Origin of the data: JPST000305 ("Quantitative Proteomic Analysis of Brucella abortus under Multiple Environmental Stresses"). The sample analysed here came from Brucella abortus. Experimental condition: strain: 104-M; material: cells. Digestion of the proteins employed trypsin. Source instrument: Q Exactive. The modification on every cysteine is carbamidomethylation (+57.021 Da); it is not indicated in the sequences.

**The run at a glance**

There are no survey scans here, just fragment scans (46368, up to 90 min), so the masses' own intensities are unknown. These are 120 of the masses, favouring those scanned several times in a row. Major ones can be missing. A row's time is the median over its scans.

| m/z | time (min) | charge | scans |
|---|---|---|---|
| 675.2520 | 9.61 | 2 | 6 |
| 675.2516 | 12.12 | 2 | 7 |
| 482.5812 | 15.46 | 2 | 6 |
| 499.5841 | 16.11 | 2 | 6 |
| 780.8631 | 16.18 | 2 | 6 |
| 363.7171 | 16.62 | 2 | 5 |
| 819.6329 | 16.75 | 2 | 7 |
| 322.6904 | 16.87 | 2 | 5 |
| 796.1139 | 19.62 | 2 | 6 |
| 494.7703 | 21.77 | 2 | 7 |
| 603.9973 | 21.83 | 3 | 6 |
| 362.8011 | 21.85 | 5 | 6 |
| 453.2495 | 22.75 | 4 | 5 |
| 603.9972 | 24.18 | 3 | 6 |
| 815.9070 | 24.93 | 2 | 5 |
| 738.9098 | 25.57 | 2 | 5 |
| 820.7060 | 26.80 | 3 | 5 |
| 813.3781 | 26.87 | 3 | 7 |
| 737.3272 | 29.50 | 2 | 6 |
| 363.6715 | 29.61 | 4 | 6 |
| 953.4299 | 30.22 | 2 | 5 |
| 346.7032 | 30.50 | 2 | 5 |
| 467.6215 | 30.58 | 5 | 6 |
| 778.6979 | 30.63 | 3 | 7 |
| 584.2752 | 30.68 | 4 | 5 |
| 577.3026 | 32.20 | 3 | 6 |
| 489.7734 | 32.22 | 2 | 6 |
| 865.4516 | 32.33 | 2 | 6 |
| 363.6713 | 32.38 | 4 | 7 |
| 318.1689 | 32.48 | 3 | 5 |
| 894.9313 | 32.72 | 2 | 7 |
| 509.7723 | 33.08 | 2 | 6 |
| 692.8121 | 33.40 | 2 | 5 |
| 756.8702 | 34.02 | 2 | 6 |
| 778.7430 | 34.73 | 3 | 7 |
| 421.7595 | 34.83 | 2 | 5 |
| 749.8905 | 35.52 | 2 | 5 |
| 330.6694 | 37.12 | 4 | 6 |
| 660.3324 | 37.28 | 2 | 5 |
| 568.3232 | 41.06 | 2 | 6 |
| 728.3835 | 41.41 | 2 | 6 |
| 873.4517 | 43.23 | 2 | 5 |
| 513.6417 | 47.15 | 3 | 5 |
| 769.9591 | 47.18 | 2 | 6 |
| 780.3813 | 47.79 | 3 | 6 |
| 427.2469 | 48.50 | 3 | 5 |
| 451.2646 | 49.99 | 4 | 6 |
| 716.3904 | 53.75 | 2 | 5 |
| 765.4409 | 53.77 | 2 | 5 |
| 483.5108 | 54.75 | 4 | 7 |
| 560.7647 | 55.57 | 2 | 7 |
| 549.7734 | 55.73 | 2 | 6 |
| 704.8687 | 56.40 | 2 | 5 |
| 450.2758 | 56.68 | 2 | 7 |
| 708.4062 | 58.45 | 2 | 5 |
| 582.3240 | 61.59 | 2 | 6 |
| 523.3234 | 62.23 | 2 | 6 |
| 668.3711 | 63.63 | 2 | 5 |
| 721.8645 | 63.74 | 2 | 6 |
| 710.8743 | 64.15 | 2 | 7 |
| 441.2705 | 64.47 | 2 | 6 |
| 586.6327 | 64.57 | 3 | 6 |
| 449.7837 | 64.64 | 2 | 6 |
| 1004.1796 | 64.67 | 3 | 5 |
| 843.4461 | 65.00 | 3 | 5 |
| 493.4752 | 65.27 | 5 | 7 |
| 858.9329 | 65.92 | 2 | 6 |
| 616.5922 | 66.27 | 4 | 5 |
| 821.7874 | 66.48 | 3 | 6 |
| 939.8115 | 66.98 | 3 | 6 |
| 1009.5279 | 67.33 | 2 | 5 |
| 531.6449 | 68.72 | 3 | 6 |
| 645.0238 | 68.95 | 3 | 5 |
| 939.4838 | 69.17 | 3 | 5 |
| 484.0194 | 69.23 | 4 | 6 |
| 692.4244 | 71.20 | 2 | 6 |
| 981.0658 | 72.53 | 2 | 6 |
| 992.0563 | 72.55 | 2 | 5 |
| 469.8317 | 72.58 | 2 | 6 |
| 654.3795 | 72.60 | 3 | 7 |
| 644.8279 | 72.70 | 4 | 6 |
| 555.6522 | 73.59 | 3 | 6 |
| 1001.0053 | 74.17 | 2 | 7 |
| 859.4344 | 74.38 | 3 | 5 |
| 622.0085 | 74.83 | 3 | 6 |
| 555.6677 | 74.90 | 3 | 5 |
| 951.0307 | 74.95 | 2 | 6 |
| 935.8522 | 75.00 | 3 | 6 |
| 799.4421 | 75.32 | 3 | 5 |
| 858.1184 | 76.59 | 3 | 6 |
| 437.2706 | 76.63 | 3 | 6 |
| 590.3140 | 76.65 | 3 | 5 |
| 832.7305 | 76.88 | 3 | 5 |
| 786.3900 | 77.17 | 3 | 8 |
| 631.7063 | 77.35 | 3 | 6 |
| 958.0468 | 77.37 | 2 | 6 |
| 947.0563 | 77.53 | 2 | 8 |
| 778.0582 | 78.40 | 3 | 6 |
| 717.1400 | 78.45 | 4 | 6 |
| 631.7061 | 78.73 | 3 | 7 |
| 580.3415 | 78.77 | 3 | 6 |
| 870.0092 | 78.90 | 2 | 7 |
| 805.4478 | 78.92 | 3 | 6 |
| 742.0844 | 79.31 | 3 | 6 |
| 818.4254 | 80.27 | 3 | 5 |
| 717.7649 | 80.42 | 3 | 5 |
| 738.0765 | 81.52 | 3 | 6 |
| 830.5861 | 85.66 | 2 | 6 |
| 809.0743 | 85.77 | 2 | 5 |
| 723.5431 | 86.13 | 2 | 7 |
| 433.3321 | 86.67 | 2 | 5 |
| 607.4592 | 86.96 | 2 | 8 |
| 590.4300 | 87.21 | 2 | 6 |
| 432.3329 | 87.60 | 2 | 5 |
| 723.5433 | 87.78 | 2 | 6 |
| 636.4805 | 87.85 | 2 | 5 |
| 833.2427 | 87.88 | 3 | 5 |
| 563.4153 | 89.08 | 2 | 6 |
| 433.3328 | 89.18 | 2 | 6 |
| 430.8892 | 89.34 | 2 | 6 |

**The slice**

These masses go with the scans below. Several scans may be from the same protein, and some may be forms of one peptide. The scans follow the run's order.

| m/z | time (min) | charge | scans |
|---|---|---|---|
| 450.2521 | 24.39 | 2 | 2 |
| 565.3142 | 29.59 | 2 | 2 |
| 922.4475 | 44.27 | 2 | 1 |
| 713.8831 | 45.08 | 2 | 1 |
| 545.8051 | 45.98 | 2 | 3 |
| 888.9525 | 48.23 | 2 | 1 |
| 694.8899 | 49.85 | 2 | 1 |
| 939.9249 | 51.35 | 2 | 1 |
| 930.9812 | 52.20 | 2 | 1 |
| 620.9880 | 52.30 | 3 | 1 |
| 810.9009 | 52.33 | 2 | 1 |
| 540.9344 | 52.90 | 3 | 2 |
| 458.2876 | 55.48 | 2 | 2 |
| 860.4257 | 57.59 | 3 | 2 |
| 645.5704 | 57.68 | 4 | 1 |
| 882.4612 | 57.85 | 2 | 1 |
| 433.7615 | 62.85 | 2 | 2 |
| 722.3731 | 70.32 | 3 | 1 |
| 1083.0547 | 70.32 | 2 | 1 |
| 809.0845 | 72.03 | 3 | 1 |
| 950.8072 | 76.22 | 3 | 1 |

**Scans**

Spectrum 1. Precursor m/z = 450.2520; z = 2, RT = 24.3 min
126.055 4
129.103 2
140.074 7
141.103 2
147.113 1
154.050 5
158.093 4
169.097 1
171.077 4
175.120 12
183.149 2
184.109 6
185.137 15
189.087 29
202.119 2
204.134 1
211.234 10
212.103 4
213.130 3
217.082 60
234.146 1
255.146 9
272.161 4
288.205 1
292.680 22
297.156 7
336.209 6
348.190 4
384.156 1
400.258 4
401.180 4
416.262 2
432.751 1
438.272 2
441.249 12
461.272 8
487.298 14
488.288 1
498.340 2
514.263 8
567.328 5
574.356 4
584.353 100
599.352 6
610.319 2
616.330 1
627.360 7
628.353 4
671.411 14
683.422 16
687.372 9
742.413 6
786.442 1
Call: SEVPAQIR
Reliability: 0.99
Matched peaks: 584.353 [y(5)+], 217.082 [b(2)+], 189.087 [a(2)+], 292.680 [y(5)++], 683.422 [y(6)+], 487.298 [y(4)+], 441.249 [parent-H2O++], 175.120 [y(1)+], 297.156 [int PAQ], 567.328 [y(5)-NH3+], 158.093 [y(1)-NH3+], 416.262 [y(3)+], 141.103 [int PA-CO], 288.205 [y(2)+], 169.097 [int PA]
Probable second peptide in the scan: RDELIPR (2+), giving 401.180 [b(3)+], 498.340 [y(4)+], 514.263 [b(4)+], 742.413 [y(6)+]

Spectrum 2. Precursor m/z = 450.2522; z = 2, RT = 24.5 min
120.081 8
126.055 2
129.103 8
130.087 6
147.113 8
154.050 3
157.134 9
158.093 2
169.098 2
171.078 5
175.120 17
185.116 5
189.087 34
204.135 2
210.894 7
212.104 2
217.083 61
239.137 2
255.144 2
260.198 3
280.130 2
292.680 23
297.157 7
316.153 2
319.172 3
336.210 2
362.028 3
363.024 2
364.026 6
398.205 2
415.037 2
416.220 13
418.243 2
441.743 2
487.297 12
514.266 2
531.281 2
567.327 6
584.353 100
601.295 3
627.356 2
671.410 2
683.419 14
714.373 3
Same precursor as scan 1 and at about the same time. Shared peaks include that scan's b(2)+, y(1)+, y(4)+, y(5)+, y(5)++ and y(6)+.
Call: SEVPAQIR
Reliability: 0.99
Matched peaks: 584.353 [y(5)+], 217.083 [b(2)+], 189.087 [a(2)+], 292.680 [y(5)++], 175.120 [y(1)+], 683.419 [y(6)+], 487.297 [y(4)+], 297.157 [int PAQ], 567.327 [y(5)-NH3+], 158.093 [y(1)-NH3+], 169.098 [int PA], 441.743 [parent-NH3++], 316.153 [b(3)+]

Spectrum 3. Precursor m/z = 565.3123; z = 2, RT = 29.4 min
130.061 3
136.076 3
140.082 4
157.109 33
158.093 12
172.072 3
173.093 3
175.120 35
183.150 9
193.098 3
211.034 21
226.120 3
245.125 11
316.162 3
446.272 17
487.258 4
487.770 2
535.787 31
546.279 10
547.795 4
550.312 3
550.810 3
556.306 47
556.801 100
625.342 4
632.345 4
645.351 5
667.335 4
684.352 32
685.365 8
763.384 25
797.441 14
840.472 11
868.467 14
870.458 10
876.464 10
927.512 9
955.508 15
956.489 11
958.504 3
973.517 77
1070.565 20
Call: RPIMGEIASR
Reliability: 0.99
Matched peaks: 556.801 [parent-NH3++], 973.517 [y(9)+], 556.306 [parent-H2O++], 175.120 [y(1)+], 157.109 [y(1)-H2O+], 684.352 [b(6)+], 763.384 [y(7)+], 446.272 [y(4)+], 955.508 [b(9)+], 797.441 [b(7)+], 868.467 [b(8)+], 158.093 [y(1)-NH3+], 956.489 [y(9)-NH3+], 245.125 [y(2)-NH3+], 876.464 [y(8)+], 927.512 [a(9)+], 487.258 [y(9)++], 667.335 [b(6)-NH3+], 632.345 [y(6)+], 316.162 [y(3)-NH3+]

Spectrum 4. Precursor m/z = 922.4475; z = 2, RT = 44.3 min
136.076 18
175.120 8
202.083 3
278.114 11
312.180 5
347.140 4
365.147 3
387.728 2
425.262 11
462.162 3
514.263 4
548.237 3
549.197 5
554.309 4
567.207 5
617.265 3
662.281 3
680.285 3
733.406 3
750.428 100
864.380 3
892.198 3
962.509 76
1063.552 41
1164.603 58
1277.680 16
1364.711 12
Call: SDYNSLTTPDPVELHR
Reliability: 0.99
Matched peaks: 750.428 [y(6)+], 962.509 [y(8)+], 1164.603 [y(10)+], 1063.552 [y(9)+], 136.076 [imm. Y], 1277.680 [y(11)+], 1364.711 [y(12)+], 425.262 [y(3)+], 278.114 [int YN], 175.120 [y(1)+], 312.180 [y(2)+], 549.197 [b(5)-H2O+], 567.207 [b(5)+], 554.309 [y(4)+], 365.147 [int YNS], 662.281 [b(6)-H2O+], 680.285 [b(6)+], 202.083 [int NS], 733.406 [y(6)-NH3+], 864.380 [b(8)-H2O+], 462.162 [b(4)-H2O+]

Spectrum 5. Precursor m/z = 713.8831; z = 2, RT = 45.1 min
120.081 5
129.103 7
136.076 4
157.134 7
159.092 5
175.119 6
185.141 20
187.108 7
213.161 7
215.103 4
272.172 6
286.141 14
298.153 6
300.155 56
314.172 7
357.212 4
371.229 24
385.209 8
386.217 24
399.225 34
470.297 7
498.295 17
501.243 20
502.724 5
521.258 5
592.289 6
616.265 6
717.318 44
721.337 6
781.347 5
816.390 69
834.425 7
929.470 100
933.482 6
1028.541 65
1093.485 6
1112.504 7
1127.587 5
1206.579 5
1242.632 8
Call: LADVVIVTDDNPR
Reliability: 0.99
Matched peaks: 929.470 [y(8)+], 816.390 [y(7)+], 1028.541 [y(9)+], 300.155 [b(3)+], 717.318 [y(6)+], 399.225 [b(4)+], 386.217 [y(3)+], 371.229 [a(4)+], 501.243 [y(4)+], 498.295 [b(5)+], 286.141 [int ADV], 385.209 [int ADVV], 1242.632 [y(11)+], 187.108 [int DV-CO], 213.161 [int VI], 314.172 [int DVV], 157.134 [a(2)+], 470.297 [a(5)+], 616.265 [y(5)+], 272.172 [y(2)+], 175.119 [y(1)+], 215.103 [int DV]

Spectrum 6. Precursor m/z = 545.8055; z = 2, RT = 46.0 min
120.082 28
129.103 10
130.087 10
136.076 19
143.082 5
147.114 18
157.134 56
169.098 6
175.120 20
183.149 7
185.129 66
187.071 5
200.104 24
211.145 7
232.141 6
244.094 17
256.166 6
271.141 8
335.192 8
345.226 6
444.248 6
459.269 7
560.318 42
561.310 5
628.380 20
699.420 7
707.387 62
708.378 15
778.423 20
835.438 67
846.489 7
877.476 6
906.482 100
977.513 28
Call: LAAGAFTNLGR
Reliability: 0.99
Matched peaks: 906.482 [y(9)+], 835.438 [y(8)+], 185.129 [b(2)+], 707.387 [y(6)+], 157.134 [a(2)+], 560.318 [y(5)+], 977.513 [y(10)+], 120.082 [imm. F], 200.104 [int AAG], 778.423 [y(7)+], 175.120 [y(1)+], 271.141 [int AAGA], 459.269 [y(4)+], 232.141 [y(2)+], 256.166 [b(3)+], 345.226 [y(3)+], 143.082 [int AA]

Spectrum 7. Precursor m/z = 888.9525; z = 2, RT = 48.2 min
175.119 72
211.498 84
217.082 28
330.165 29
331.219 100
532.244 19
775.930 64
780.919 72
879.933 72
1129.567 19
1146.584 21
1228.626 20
Call: SEIMAVATGATEIGDRR
Reliability: 0.90
Matched peaks: 331.219 [y(2)+], 175.119 [y(1)+], 780.919 [y(15)++], 879.933 [parent-H2O++], 330.165 [b(3)+], 217.082 [b(2)+], 1146.584 [y(11)+], 1228.626 [y(12)-NH3+], 532.244 [b(5)+], 1129.567 [y(11)-NH3+]

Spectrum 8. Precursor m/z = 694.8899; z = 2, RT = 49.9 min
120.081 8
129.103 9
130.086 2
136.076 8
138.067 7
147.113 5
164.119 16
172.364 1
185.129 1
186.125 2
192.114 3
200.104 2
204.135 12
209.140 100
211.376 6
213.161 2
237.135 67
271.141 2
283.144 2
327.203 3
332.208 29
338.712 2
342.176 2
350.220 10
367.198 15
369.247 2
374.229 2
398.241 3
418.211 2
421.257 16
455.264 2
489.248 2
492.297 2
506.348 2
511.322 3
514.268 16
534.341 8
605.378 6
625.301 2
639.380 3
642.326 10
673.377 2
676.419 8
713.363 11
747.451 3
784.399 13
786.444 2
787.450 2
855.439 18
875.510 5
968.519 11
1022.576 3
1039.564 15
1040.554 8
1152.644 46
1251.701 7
Call: HVLAIAAAQFYGK
Reliability: 0.99
Matched peaks: 209.140 [a(2)+], 237.135 [b(2)+], 1152.644 [y(11)+], 332.208 [b(3)-H2O+], 855.439 [y(8)+], 514.268 [y(4)+], 421.257 [b(4)+], 367.198 [y(3)+], 1039.564 [y(10)+], 784.399 [y(7)+], 204.135 [y(2)+], 968.519 [y(9)+], 713.363 [y(6)+], 350.220 [b(3)+], 642.326 [y(5)+], 129.103 [y(1)-H2O+], 676.419 [b(7)+], 120.081 [imm. F], 136.076 [imm. Y], 534.341 [b(5)+], 1251.701 [y(12)+], 605.378 [b(6)+], 147.113 [y(1)+], 875.510 [b(9)+], 327.203 [int AIAA], 747.451 [b(8)+], 1022.576 [b(10)+], 506.348 [a(5)+], 625.301 [y(5)-NH3+], 130.086 [y(1)-NH3+], 271.141 [int AAQ], 338.712 [b(7)++], 374.229 [b(8)++], 200.104 [int AQ], 213.161 [int VL], 186.125 [y(2)-H2O+], 342.176 [int AAAQ], 369.247 [int LAIA], 418.211 [int AAQF], 185.129 [int LA]

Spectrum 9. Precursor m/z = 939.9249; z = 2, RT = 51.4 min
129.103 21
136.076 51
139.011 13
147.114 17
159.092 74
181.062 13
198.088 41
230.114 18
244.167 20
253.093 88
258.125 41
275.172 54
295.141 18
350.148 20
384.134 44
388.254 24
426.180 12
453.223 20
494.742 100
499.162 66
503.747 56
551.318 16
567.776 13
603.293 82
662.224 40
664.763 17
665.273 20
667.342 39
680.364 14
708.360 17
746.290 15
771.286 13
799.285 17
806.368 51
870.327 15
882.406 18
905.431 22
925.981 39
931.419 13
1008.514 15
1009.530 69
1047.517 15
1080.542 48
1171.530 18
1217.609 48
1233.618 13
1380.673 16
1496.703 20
Call: DHMDYHATIDEYLGAK
Reliability: 0.99
Matched peaks: 253.093 [b(2)+], 1009.530 [y(9)+], 499.162 [b(4)+], 275.172 [y(3)+], 136.076 [imm. Y], 1080.542 [y(10)+], 1217.609 [y(11)+], 384.134 [b(3)+], 662.224 [b(5)+], 388.254 [y(4)+], 129.103 [y(1)-H2O+], 882.406 [y(15)++], 664.763 [b(11)++], 147.114 [y(1)+], 799.285 [b(6)+], 551.318 [y(5)+], 1380.673 [y(12)+], 746.290 [b(12)++], 870.327 [b(7)+], 680.364 [y(6)+], 771.286 [a(6)+], 931.419 [parent-NH3++]

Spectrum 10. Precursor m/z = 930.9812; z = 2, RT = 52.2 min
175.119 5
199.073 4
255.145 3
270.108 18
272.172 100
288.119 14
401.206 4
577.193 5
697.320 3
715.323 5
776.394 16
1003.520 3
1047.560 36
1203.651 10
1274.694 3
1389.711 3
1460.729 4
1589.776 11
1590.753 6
Call: DTAIADAGVPVLHVDDPR
Reliability: 0.99
Matched peaks: 272.172 [y(2)+], 1047.560 [y(9)+], 270.108 [b(3)-H2O+], 288.119 [b(3)+], 1589.776 [b(16)+], 1203.651 [y(11)+], 175.119 [y(1)+], 715.323 [b(8)+], 199.073 [b(2)-H2O+], 401.206 [b(4)+], 1389.711 [y(13)+], 1274.694 [y(12)+], 255.145 [y(2)-NH3+], 697.320 [b(8)-H2O+]

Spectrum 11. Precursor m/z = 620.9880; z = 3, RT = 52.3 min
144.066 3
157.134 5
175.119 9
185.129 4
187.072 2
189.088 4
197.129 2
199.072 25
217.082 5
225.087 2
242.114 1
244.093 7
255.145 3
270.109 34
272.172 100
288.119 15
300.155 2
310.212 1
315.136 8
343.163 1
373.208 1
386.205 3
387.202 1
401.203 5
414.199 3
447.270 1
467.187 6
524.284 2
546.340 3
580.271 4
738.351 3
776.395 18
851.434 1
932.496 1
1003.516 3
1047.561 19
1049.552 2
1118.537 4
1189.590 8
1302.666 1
The same neutral mass as scan 10, in a different charge state and at about the same time. Recurring here: that scan's b(3)+, b(4)+, y(1)+, y(2)+ and y(9)+.
Call: DTAIADAGVPVLHVDDPR
Reliability: 0.99
Matched peaks: 272.172 [y(2)+], 270.109 [b(3)-H2O+], 199.072 [b(2)-H2O+], 1047.561 [y(9)+], 288.119 [b(3)+], 175.119 [y(1)+], 244.093 [int DAG], 467.187 [int HVDD], 217.082 [b(2)+], 157.134 [int AI-CO], 401.203 [b(4)+], 189.088 [a(2)+], 185.129 [int AI], 738.351 [y(6)+], 546.340 [int PVLHV], 255.145 [y(2)-NH3+], 524.284 [y(9)++], 197.129 [int VP], 300.155 [int IAD], 187.072 [int AD], 932.496 [y(8)-H2O+], 447.270 [int PVLH], 343.163 [int DAGV], 387.202 [y(3)+], 851.434 [y(7)+], 373.208 [a(4)+], 310.212 [int PVL]

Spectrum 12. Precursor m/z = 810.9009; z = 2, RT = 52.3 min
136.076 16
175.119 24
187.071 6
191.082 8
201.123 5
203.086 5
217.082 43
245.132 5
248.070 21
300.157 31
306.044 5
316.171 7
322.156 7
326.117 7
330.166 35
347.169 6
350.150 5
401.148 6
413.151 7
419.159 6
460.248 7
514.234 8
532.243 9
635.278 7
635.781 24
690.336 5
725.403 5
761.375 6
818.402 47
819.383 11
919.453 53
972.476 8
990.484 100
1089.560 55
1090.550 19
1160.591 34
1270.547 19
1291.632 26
Relative to scan 7, the neutral mass is about 156.10 Da lighter. Shared peaks include scan 7's b(2)+, b(3)+, b(5)+ and y(1)+. Moved by the same mass: scan 7's y(11)+ to 990.484 (y(10)+ here).
Call: SEIMAVATGATEIGDR
Reliability: 0.99
Matched peaks: 990.484 [y(10)+], 1089.560 [y(11)+], 919.453 [y(9)+], 818.402 [y(8)+], 217.082 [b(2)+], 330.166 [b(3)+], 1160.591 [y(12)+], 300.157 [int EIG], 1291.632 [y(13)+], 175.119 [y(1)+], 532.243 [b(5)+], 972.476 [y(10)-H2O+], 514.234 [b(5)-H2O+], 460.248 [y(4)+], 316.171 [int IMA], 761.375 [y(7)+], 347.169 [y(3)+], 245.132 [int IM], 690.336 [y(6)+], 203.086 [int MA]

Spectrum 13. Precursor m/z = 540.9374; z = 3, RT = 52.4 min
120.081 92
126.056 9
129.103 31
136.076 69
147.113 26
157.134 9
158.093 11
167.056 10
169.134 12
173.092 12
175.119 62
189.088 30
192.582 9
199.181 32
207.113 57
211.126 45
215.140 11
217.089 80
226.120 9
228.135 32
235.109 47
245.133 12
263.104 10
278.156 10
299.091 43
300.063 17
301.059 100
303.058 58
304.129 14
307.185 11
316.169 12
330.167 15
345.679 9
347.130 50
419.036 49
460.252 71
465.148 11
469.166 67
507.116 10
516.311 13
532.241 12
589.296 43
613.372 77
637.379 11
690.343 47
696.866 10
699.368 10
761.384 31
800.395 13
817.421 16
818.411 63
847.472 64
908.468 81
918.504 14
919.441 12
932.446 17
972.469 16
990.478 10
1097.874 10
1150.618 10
The same neutral mass as scan 12, in a different charge state and at about the same time. The peaks in common include that scan's b(5)+, y(1)+, y(4)+, y(6)+, y(7)+, y(8)+, y(9)+ and y(10)+.
Call: SEIMAVATGATEIGDR
Reliability: 0.99
Matched peaks: 460.252 [y(4)+], 818.411 [y(8)+], 175.119 [y(1)+], 690.343 [y(6)+], 589.296 [y(5)+], 761.384 [y(7)+], 189.088 [a(2)+], 972.469 [y(10)-H2O+], 330.167 [b(3)+], 800.395 [y(8)-H2O+], 532.241 [b(5)+], 919.441 [y(9)+], 316.169 [int IMA], 158.093 [y(1)-NH3+], 990.478 [y(10)+], 345.679 [y(6)++]

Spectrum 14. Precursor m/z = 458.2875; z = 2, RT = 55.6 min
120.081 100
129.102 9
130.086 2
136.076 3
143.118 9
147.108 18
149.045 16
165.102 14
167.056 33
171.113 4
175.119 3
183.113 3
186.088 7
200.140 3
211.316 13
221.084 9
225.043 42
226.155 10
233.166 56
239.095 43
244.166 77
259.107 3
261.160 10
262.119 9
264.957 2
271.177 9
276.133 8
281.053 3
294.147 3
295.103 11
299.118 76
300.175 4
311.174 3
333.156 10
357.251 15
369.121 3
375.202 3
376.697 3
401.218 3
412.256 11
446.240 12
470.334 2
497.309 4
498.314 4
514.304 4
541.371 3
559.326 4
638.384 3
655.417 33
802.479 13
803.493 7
Call: LFNALLPK
Reliability: 0.99
Matched peaks: 120.081 [imm. F], 244.166 [y(2)+], 233.166 [a(2)+], 655.417 [y(6)+], 357.251 [y(3)+], 802.479 [y(7)+], 446.240 [b(4)+], 412.256 [int NALL], 226.155 [y(2)-H2O+], 261.160 [b(2)+], 333.156 [int FNA], 129.102 [y(1)-H2O+], 262.119 [int FN], 186.088 [int NA], 559.326 [b(5)+], 541.371 [y(5)+], 375.202 [b(3)+], 638.384 [y(6)-NH3+], 470.334 [y(4)+], 130.086 [y(1)-NH3+]

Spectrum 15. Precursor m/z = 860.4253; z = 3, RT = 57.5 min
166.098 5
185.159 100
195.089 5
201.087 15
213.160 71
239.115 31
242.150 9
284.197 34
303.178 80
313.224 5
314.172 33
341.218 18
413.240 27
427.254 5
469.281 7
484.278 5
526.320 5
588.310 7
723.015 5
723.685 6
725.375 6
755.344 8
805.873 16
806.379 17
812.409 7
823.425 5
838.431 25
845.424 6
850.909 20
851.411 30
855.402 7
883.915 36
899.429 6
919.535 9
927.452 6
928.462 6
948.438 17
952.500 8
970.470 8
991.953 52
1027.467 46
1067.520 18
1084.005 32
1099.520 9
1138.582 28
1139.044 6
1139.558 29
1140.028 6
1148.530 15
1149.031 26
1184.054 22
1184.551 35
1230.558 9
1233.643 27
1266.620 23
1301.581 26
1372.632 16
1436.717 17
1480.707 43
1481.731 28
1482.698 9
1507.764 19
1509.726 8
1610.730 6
Call: VLAELASEGVTHAAMEASSHGLDQR
Reliability: 0.99
Matched peaks: 303.178 [y(2)+], 213.160 [b(2)+], 991.953 [y(19)++], 1027.467 [y(20)++], 883.915 [y(17)++], 1184.551 [y(23)++ isotope], 284.197 [b(3)+], 314.172 [int LAE], 1084.005 [y(21)++], 239.115 [int TH], 413.240 [b(4)+], 1301.581 [y(12)+], 1149.031 [y(22)++ isotope], 1184.054 [y(23)++], 806.379 [y(15)++ isotope], 948.438 [y(18)++], 1372.632 [y(13)+], 805.873 [y(15)++], 1148.530 [y(22)++], 201.087 [int AE], 1099.520 [y(10)+], 1230.558 [y(11)+], 755.344 [y(14)++], 970.470 [y(9)+], 855.402 [y(16)++], 812.409 [y(7)+], 588.310 [y(5)+], 1139.044 [b(23)++], 1140.028 [y(22)-NH3++], 899.429 [y(8)+], 725.375 [y(6)+], 1610.730 [y(15)+], 195.089 [int HG], 427.254 [int LAEL], 526.320 [b(5)+]

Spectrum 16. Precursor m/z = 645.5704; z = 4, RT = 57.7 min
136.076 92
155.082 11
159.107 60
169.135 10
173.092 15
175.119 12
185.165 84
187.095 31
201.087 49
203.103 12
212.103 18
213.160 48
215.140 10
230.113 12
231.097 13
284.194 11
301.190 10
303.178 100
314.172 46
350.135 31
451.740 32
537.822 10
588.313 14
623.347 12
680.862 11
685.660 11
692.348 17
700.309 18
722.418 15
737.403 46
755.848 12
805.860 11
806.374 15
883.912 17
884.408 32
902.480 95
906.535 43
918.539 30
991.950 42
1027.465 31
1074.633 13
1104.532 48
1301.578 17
Same neutral mass as scan 15, at another charge and at about the same time. Shared peaks include scan 15's b(3)+, y(2)+, y(5)+, y(12)+, y(15)++, y(17)++, y(19)++ and y(20)++.
Call: VLAELASEGVTHAAMEASSHGLDQR
Reliability: 0.90
Matched peaks: 303.178 [y(2)+], 185.165 [a(2)+], 213.160 [b(2)+], 314.172 [int LAE], 991.950 [y(19)++], 884.408 [y(17)++ isotope], 1027.465 [y(20)++], 883.912 [y(17)++], 1301.578 [y(12)+], 588.313 [y(5)+], 175.119 [y(1)+], 805.860 [y(15)++], 284.194 [b(3)+]

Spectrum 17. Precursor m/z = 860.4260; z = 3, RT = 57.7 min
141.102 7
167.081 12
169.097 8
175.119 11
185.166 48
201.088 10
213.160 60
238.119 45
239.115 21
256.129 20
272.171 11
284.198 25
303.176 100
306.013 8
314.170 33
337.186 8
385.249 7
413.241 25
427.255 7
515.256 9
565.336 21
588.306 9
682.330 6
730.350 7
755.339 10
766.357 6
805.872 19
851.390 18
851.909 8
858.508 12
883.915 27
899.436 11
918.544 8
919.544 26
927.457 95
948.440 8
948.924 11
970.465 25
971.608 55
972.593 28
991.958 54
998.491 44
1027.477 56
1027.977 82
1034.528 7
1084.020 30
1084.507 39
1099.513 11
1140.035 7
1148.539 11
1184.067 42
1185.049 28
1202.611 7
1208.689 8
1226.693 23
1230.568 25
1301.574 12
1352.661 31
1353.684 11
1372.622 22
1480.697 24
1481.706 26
Same precursor as scan 15 and at about the same time. The peaks in common include scan 15's y(15)++, y(17)++, y(18)++, y(19)++, y(20)++, y(21)++, y(22)++ and y(23)++.
Call: VLAELASEGVTHAAMEASSHGLDQR
Reliability: 0.99
Matched peaks: 303.176 [y(2)+], 1027.977 [y(20)++ isotope], 213.160 [b(2)+], 1027.477 [y(20)++], 991.958 [y(19)++], 185.166 [a(2)+], 1184.067 [y(23)++], 314.170 [int LAE], 1084.020 [y(21)++], 883.915 [y(17)++], 284.198 [b(3)+], 1230.568 [y(11)+], 413.241 [b(4)+], 970.465 [y(9)+], 1372.622 [y(13)+], 239.115 [int TH], 805.872 [y(15)++], 1301.574 [y(12)+], 1099.513 [y(10)+], 899.436 [y(8)+], 175.119 [y(1)+], 1148.539 [y(22)++], 201.088 [int AE], 755.339 [y(14)++], 588.306 [y(5)+], 948.440 [y(18)++], 427.255 [int LAEL], 1140.035 [y(22)-NH3++]

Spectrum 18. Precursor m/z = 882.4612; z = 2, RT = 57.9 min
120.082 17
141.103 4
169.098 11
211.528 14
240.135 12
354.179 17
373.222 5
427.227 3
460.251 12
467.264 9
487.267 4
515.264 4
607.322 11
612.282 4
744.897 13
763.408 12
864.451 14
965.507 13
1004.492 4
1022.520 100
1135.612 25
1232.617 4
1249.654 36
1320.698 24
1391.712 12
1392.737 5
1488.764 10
Call: AGFPAANIGTTGVFSPTR
Reliability: 0.99
Matched peaks: 1022.520 [y(10)+], 1249.654 [y(12)+], 1135.612 [y(11)+], 1320.698 [y(13)+], 120.082 [imm. F], 354.179 [int PAAN], 864.451 [y(8)+], 744.897 [y(15)++], 965.507 [y(9)+], 240.135 [int PAA], 460.251 [y(4)+], 763.408 [y(7)+], 1391.712 [b(15)+], 169.098 [int PA], 607.322 [y(5)+], 1488.764 [b(16)+], 467.264 [int PAANI], 373.222 [y(3)+], 612.282 [b(7)-NH3+], 141.103 [int PA-CO], 1232.617 [y(12)-NH3+], 515.264 [b(6)+], 487.267 [a(6)+]

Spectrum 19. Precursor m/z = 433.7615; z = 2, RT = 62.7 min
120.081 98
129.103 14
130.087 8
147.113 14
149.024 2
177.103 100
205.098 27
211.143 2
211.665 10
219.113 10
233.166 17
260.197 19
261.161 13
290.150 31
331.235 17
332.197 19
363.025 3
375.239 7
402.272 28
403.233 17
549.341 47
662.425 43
Call: GFLFAALK
Reliability: 0.99
Matched peaks: 177.103 [a(2)+], 120.081 [imm. F], 549.341 [y(5)+], 662.425 [y(6)+], 290.150 [int FAA], 402.272 [y(4)+], 205.098 [b(2)+], 332.197 [int LFA], 260.197 [y(2)+], 403.233 [int LFAA], 233.166 [int FL-CO], 331.235 [y(3)+], 147.113 [y(1)+], 129.103 [y(1)-H2O+], 261.161 [int FL], 219.113 [int FA], 130.087 [y(1)-NH3+]

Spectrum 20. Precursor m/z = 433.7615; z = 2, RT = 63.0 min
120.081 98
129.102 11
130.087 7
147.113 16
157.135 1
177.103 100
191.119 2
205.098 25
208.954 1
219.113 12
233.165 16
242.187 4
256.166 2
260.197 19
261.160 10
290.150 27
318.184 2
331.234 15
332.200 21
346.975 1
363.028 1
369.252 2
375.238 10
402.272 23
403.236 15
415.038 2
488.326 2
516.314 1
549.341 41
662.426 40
Same precursor as scan 19 and at about the same time. Recurring here: scan 19's b(2)+, y(1)+, y(2)+, y(3)+, y(4)+, y(5)+ and y(6)+.
Call: GFLFAALK
Reliability: 0.99
Matched peaks: 177.103 [a(2)+], 120.081 [imm. F], 549.341 [y(5)+], 662.426 [y(6)+], 290.150 [int FAA], 205.098 [b(2)+], 402.272 [y(4)+], 332.200 [int LFA], 260.197 [y(2)+], 147.113 [y(1)+], 233.165 [int FL-CO], 331.234 [y(3)+], 403.236 [int LFAA], 219.113 [int FA], 129.102 [y(1)-H2O+], 261.160 [int FL], 130.087 [y(1)-NH3+], 242.187 [y(2)-H2O+], 256.166 [int AAL], 318.184 [b(3)+], 191.119 [int FA-CO]

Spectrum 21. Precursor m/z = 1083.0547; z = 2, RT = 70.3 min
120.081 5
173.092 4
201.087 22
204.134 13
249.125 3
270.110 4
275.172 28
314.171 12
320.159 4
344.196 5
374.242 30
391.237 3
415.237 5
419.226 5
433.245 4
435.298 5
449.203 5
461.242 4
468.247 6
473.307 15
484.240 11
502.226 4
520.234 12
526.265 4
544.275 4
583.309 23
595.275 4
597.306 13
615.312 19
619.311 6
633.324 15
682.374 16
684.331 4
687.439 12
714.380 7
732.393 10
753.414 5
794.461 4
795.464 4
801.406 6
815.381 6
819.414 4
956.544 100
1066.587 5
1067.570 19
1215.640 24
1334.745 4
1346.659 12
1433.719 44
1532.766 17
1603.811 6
Call: EAIFTAVSMMQPGDTLVVAGK
Reliability: 0.99
Matched peaks: 956.544 [y(10)+], 1433.719 [y(14)+], 374.242 [y(4)+], 275.172 [y(3)+], 1215.640 [y(12)+], 583.309 [int PGDTLV], 201.087 [b(2)+], 615.312 [b(6)-H2O+], 1067.570 [y(11)-NH3+], 633.324 [b(6)+], 473.307 [y(5)+], 204.134 [y(2)+], 314.171 [b(3)+], 687.439 [y(7)+], 484.240 [int PGDTL], 732.393 [b(7)+], 714.380 [b(7)-H2O+], 1603.811 [y(16)+], 801.406 [b(8)-H2O+], 120.081 [imm. F], 419.226 [int FTAV], 1066.587 [y(11)-H2O+], 544.275 [b(5)-H2O+], 461.242 [b(4)+], 320.159 [int FTA], 270.110 [int PGD], 173.092 [a(2)+], 433.245 [a(4)+], 249.125 [int FT]

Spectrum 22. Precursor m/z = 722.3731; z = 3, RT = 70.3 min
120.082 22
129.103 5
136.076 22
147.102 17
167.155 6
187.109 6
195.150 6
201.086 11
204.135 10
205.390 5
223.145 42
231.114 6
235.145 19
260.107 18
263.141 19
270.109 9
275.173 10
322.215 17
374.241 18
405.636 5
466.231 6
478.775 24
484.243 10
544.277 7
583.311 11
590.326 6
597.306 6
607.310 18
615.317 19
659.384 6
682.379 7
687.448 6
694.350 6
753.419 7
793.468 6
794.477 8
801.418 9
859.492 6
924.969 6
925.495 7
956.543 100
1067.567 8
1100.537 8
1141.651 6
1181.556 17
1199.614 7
The same neutral mass as scan 21, at another charge and at about the same time. Recurring here: that scan's b(2)+, y(2)+, y(3)+, y(4)+, y(7)+ and y(10)+.
Call: EAIFTAVSMMQPGDTLVVAGK
Reliability: 0.90
Matched peaks: 956.543 [y(10)+], 478.775 [y(10)++], 120.082 [imm. F], 615.317 [b(6)-H2O+], 374.241 [y(4)+], 260.107 [int MQ], 201.086 [b(2)+], 583.311 [int PGDTLV], 275.173 [y(3)+], 484.243 [int PGDTL], 204.135 [y(2)+], 801.418 [b(8)-H2O+], 270.109 [int PGD], 1067.567 [y(11)-NH3+], 544.277 [b(5)-H2O+], 687.448 [y(7)+], 187.109 [y(2)-NH3+], 859.492 [y(9)+], 129.103 [y(1)-H2O+]

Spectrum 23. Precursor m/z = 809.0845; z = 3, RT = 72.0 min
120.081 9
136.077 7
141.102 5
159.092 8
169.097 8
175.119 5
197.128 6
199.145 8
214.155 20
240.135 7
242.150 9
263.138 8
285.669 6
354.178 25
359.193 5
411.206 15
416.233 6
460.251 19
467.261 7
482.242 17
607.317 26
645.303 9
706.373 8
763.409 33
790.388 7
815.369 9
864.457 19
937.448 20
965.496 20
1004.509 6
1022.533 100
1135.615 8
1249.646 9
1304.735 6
Compared with scan 18, this peptide measures about 661.32 Da heavier. The peaks in common include that scan's y(4)+, y(5)+, y(7)+, y(8)+, y(9)+, y(10)+, y(11)+ and y(12)+.
Call: QIWAYAGFPAANIGTTGVFSPTR
Reliability: 0.99
Matched peaks: 1022.533 [y(10)+], 763.409 [y(7)+], 607.317 [y(5)+], 354.178 [int PAAN], 965.496 [y(9)+], 214.155 [a(2)+], 937.448 [b(8)+], 460.251 [y(4)+], 864.457 [y(8)+], 482.242 [b(4)-NH3+], 411.206 [b(3)-NH3+], 645.303 [b(5)-NH3+], 1249.646 [y(12)+], 120.081 [imm. F], 242.150 [b(2)+], 1135.615 [y(11)+], 159.092 [imm. W], 169.097 [int PA], 467.261 [int PAANI], 790.388 [b(7)+], 136.077 [imm. Y], 240.135 [int PAA], 1004.509 [y(10)-H2O+], 175.119 [y(1)+], 141.102 [int PA-CO], 359.193 [int TTGV]

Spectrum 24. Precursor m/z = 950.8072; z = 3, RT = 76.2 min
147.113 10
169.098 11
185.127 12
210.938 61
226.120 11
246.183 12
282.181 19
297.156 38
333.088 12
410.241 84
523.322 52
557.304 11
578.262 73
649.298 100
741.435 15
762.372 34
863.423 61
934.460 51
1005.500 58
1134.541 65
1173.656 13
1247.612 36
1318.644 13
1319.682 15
Call: GAPAIIFADDQFSAQAIEAATLAGCDVK
Reliability: 0.99
Matched peaks: 649.298 [y(6)+], 410.241 [b(5)+], 578.262 [y(5)+], 1134.541 [y(11)+], 863.423 [y(8)+], 1005.500 [y(10)+], 523.322 [b(6)+], 934.460 [y(9)+], 297.156 [b(4)+], 1247.612 [y(12)+], 762.372 [y(7)+], 282.181 [int PAI], 741.435 [b(8)+], 1318.644 [y(13)+], 333.088 [int GCD], 185.127 [int AI], 246.183 [y(2)+], 226.120 [b(3)+], 169.098 [int AP], 147.113 [y(1)+]

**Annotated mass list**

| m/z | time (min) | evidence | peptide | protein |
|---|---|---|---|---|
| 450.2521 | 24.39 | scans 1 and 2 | SEVPAQIR | murE |
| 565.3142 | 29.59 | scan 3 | RPIMGEIASR | murE |
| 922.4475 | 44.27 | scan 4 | SDYNSLTTPDPVELHR | murE |
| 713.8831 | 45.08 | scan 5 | LADVVIVTDDNPR | murE |
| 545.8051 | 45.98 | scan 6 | LAAGAFTNLGR | murE |
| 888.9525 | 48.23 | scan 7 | SEIMAVATGATEIGDRR | murE |
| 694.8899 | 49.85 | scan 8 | HVLAIAAAQFYGK | murE |
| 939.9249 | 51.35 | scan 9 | DHMDYHATIDEYLGAK | murE |
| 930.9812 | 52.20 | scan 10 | DTAIADAGVPVLHVDDPR | murE |
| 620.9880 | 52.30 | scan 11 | DTAIADAGVPVLHVDDPR | murE |
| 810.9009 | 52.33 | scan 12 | SEIMAVATGATEIGDR | murE |
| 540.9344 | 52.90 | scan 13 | SEIMAVATGATEIGDR | murE |
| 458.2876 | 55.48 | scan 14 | LFNALLPK | murE |
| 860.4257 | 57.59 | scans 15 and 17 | VLAELASEGVTHAAMEASSHGLDQR | murE |
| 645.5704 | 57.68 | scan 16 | VLAELASEGVTHAAMEASSHGLDQR | murE |
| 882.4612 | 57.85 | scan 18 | AGFPAANIGTTGVFSPTR | murE |
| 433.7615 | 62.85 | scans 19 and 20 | GFLFAALK | murE |
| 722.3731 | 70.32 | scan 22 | EAIFTAVSMMQPGDTLVVAGK | murE |
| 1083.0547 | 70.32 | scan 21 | EAIFTAVSMMQPGDTLVVAGK | murE |
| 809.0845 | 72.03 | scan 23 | QIWAYAGFPAANIGTTGVFSPTR | murE |
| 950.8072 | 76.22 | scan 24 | GAPAIIFADDQFSAQAIEAATLAGCDVK | murE |

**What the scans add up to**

- Scans 1, 2, 3, 4, 5, 6, 7, 8, 9, 10, 11, 12, 13, 14, 15, 16, 17, 18, 19, 20, 21, 22, 23 and 24: 17 peptides of UDP-N-acetylmuramoyl-L-alanyl-D-glutamate--2,6-diaminopimelate ligase (murE, Q57C73). These scans cover residues 35-42, 68-98, 121-184, 191-217, 220-255 and 386-454 of its 488 residues.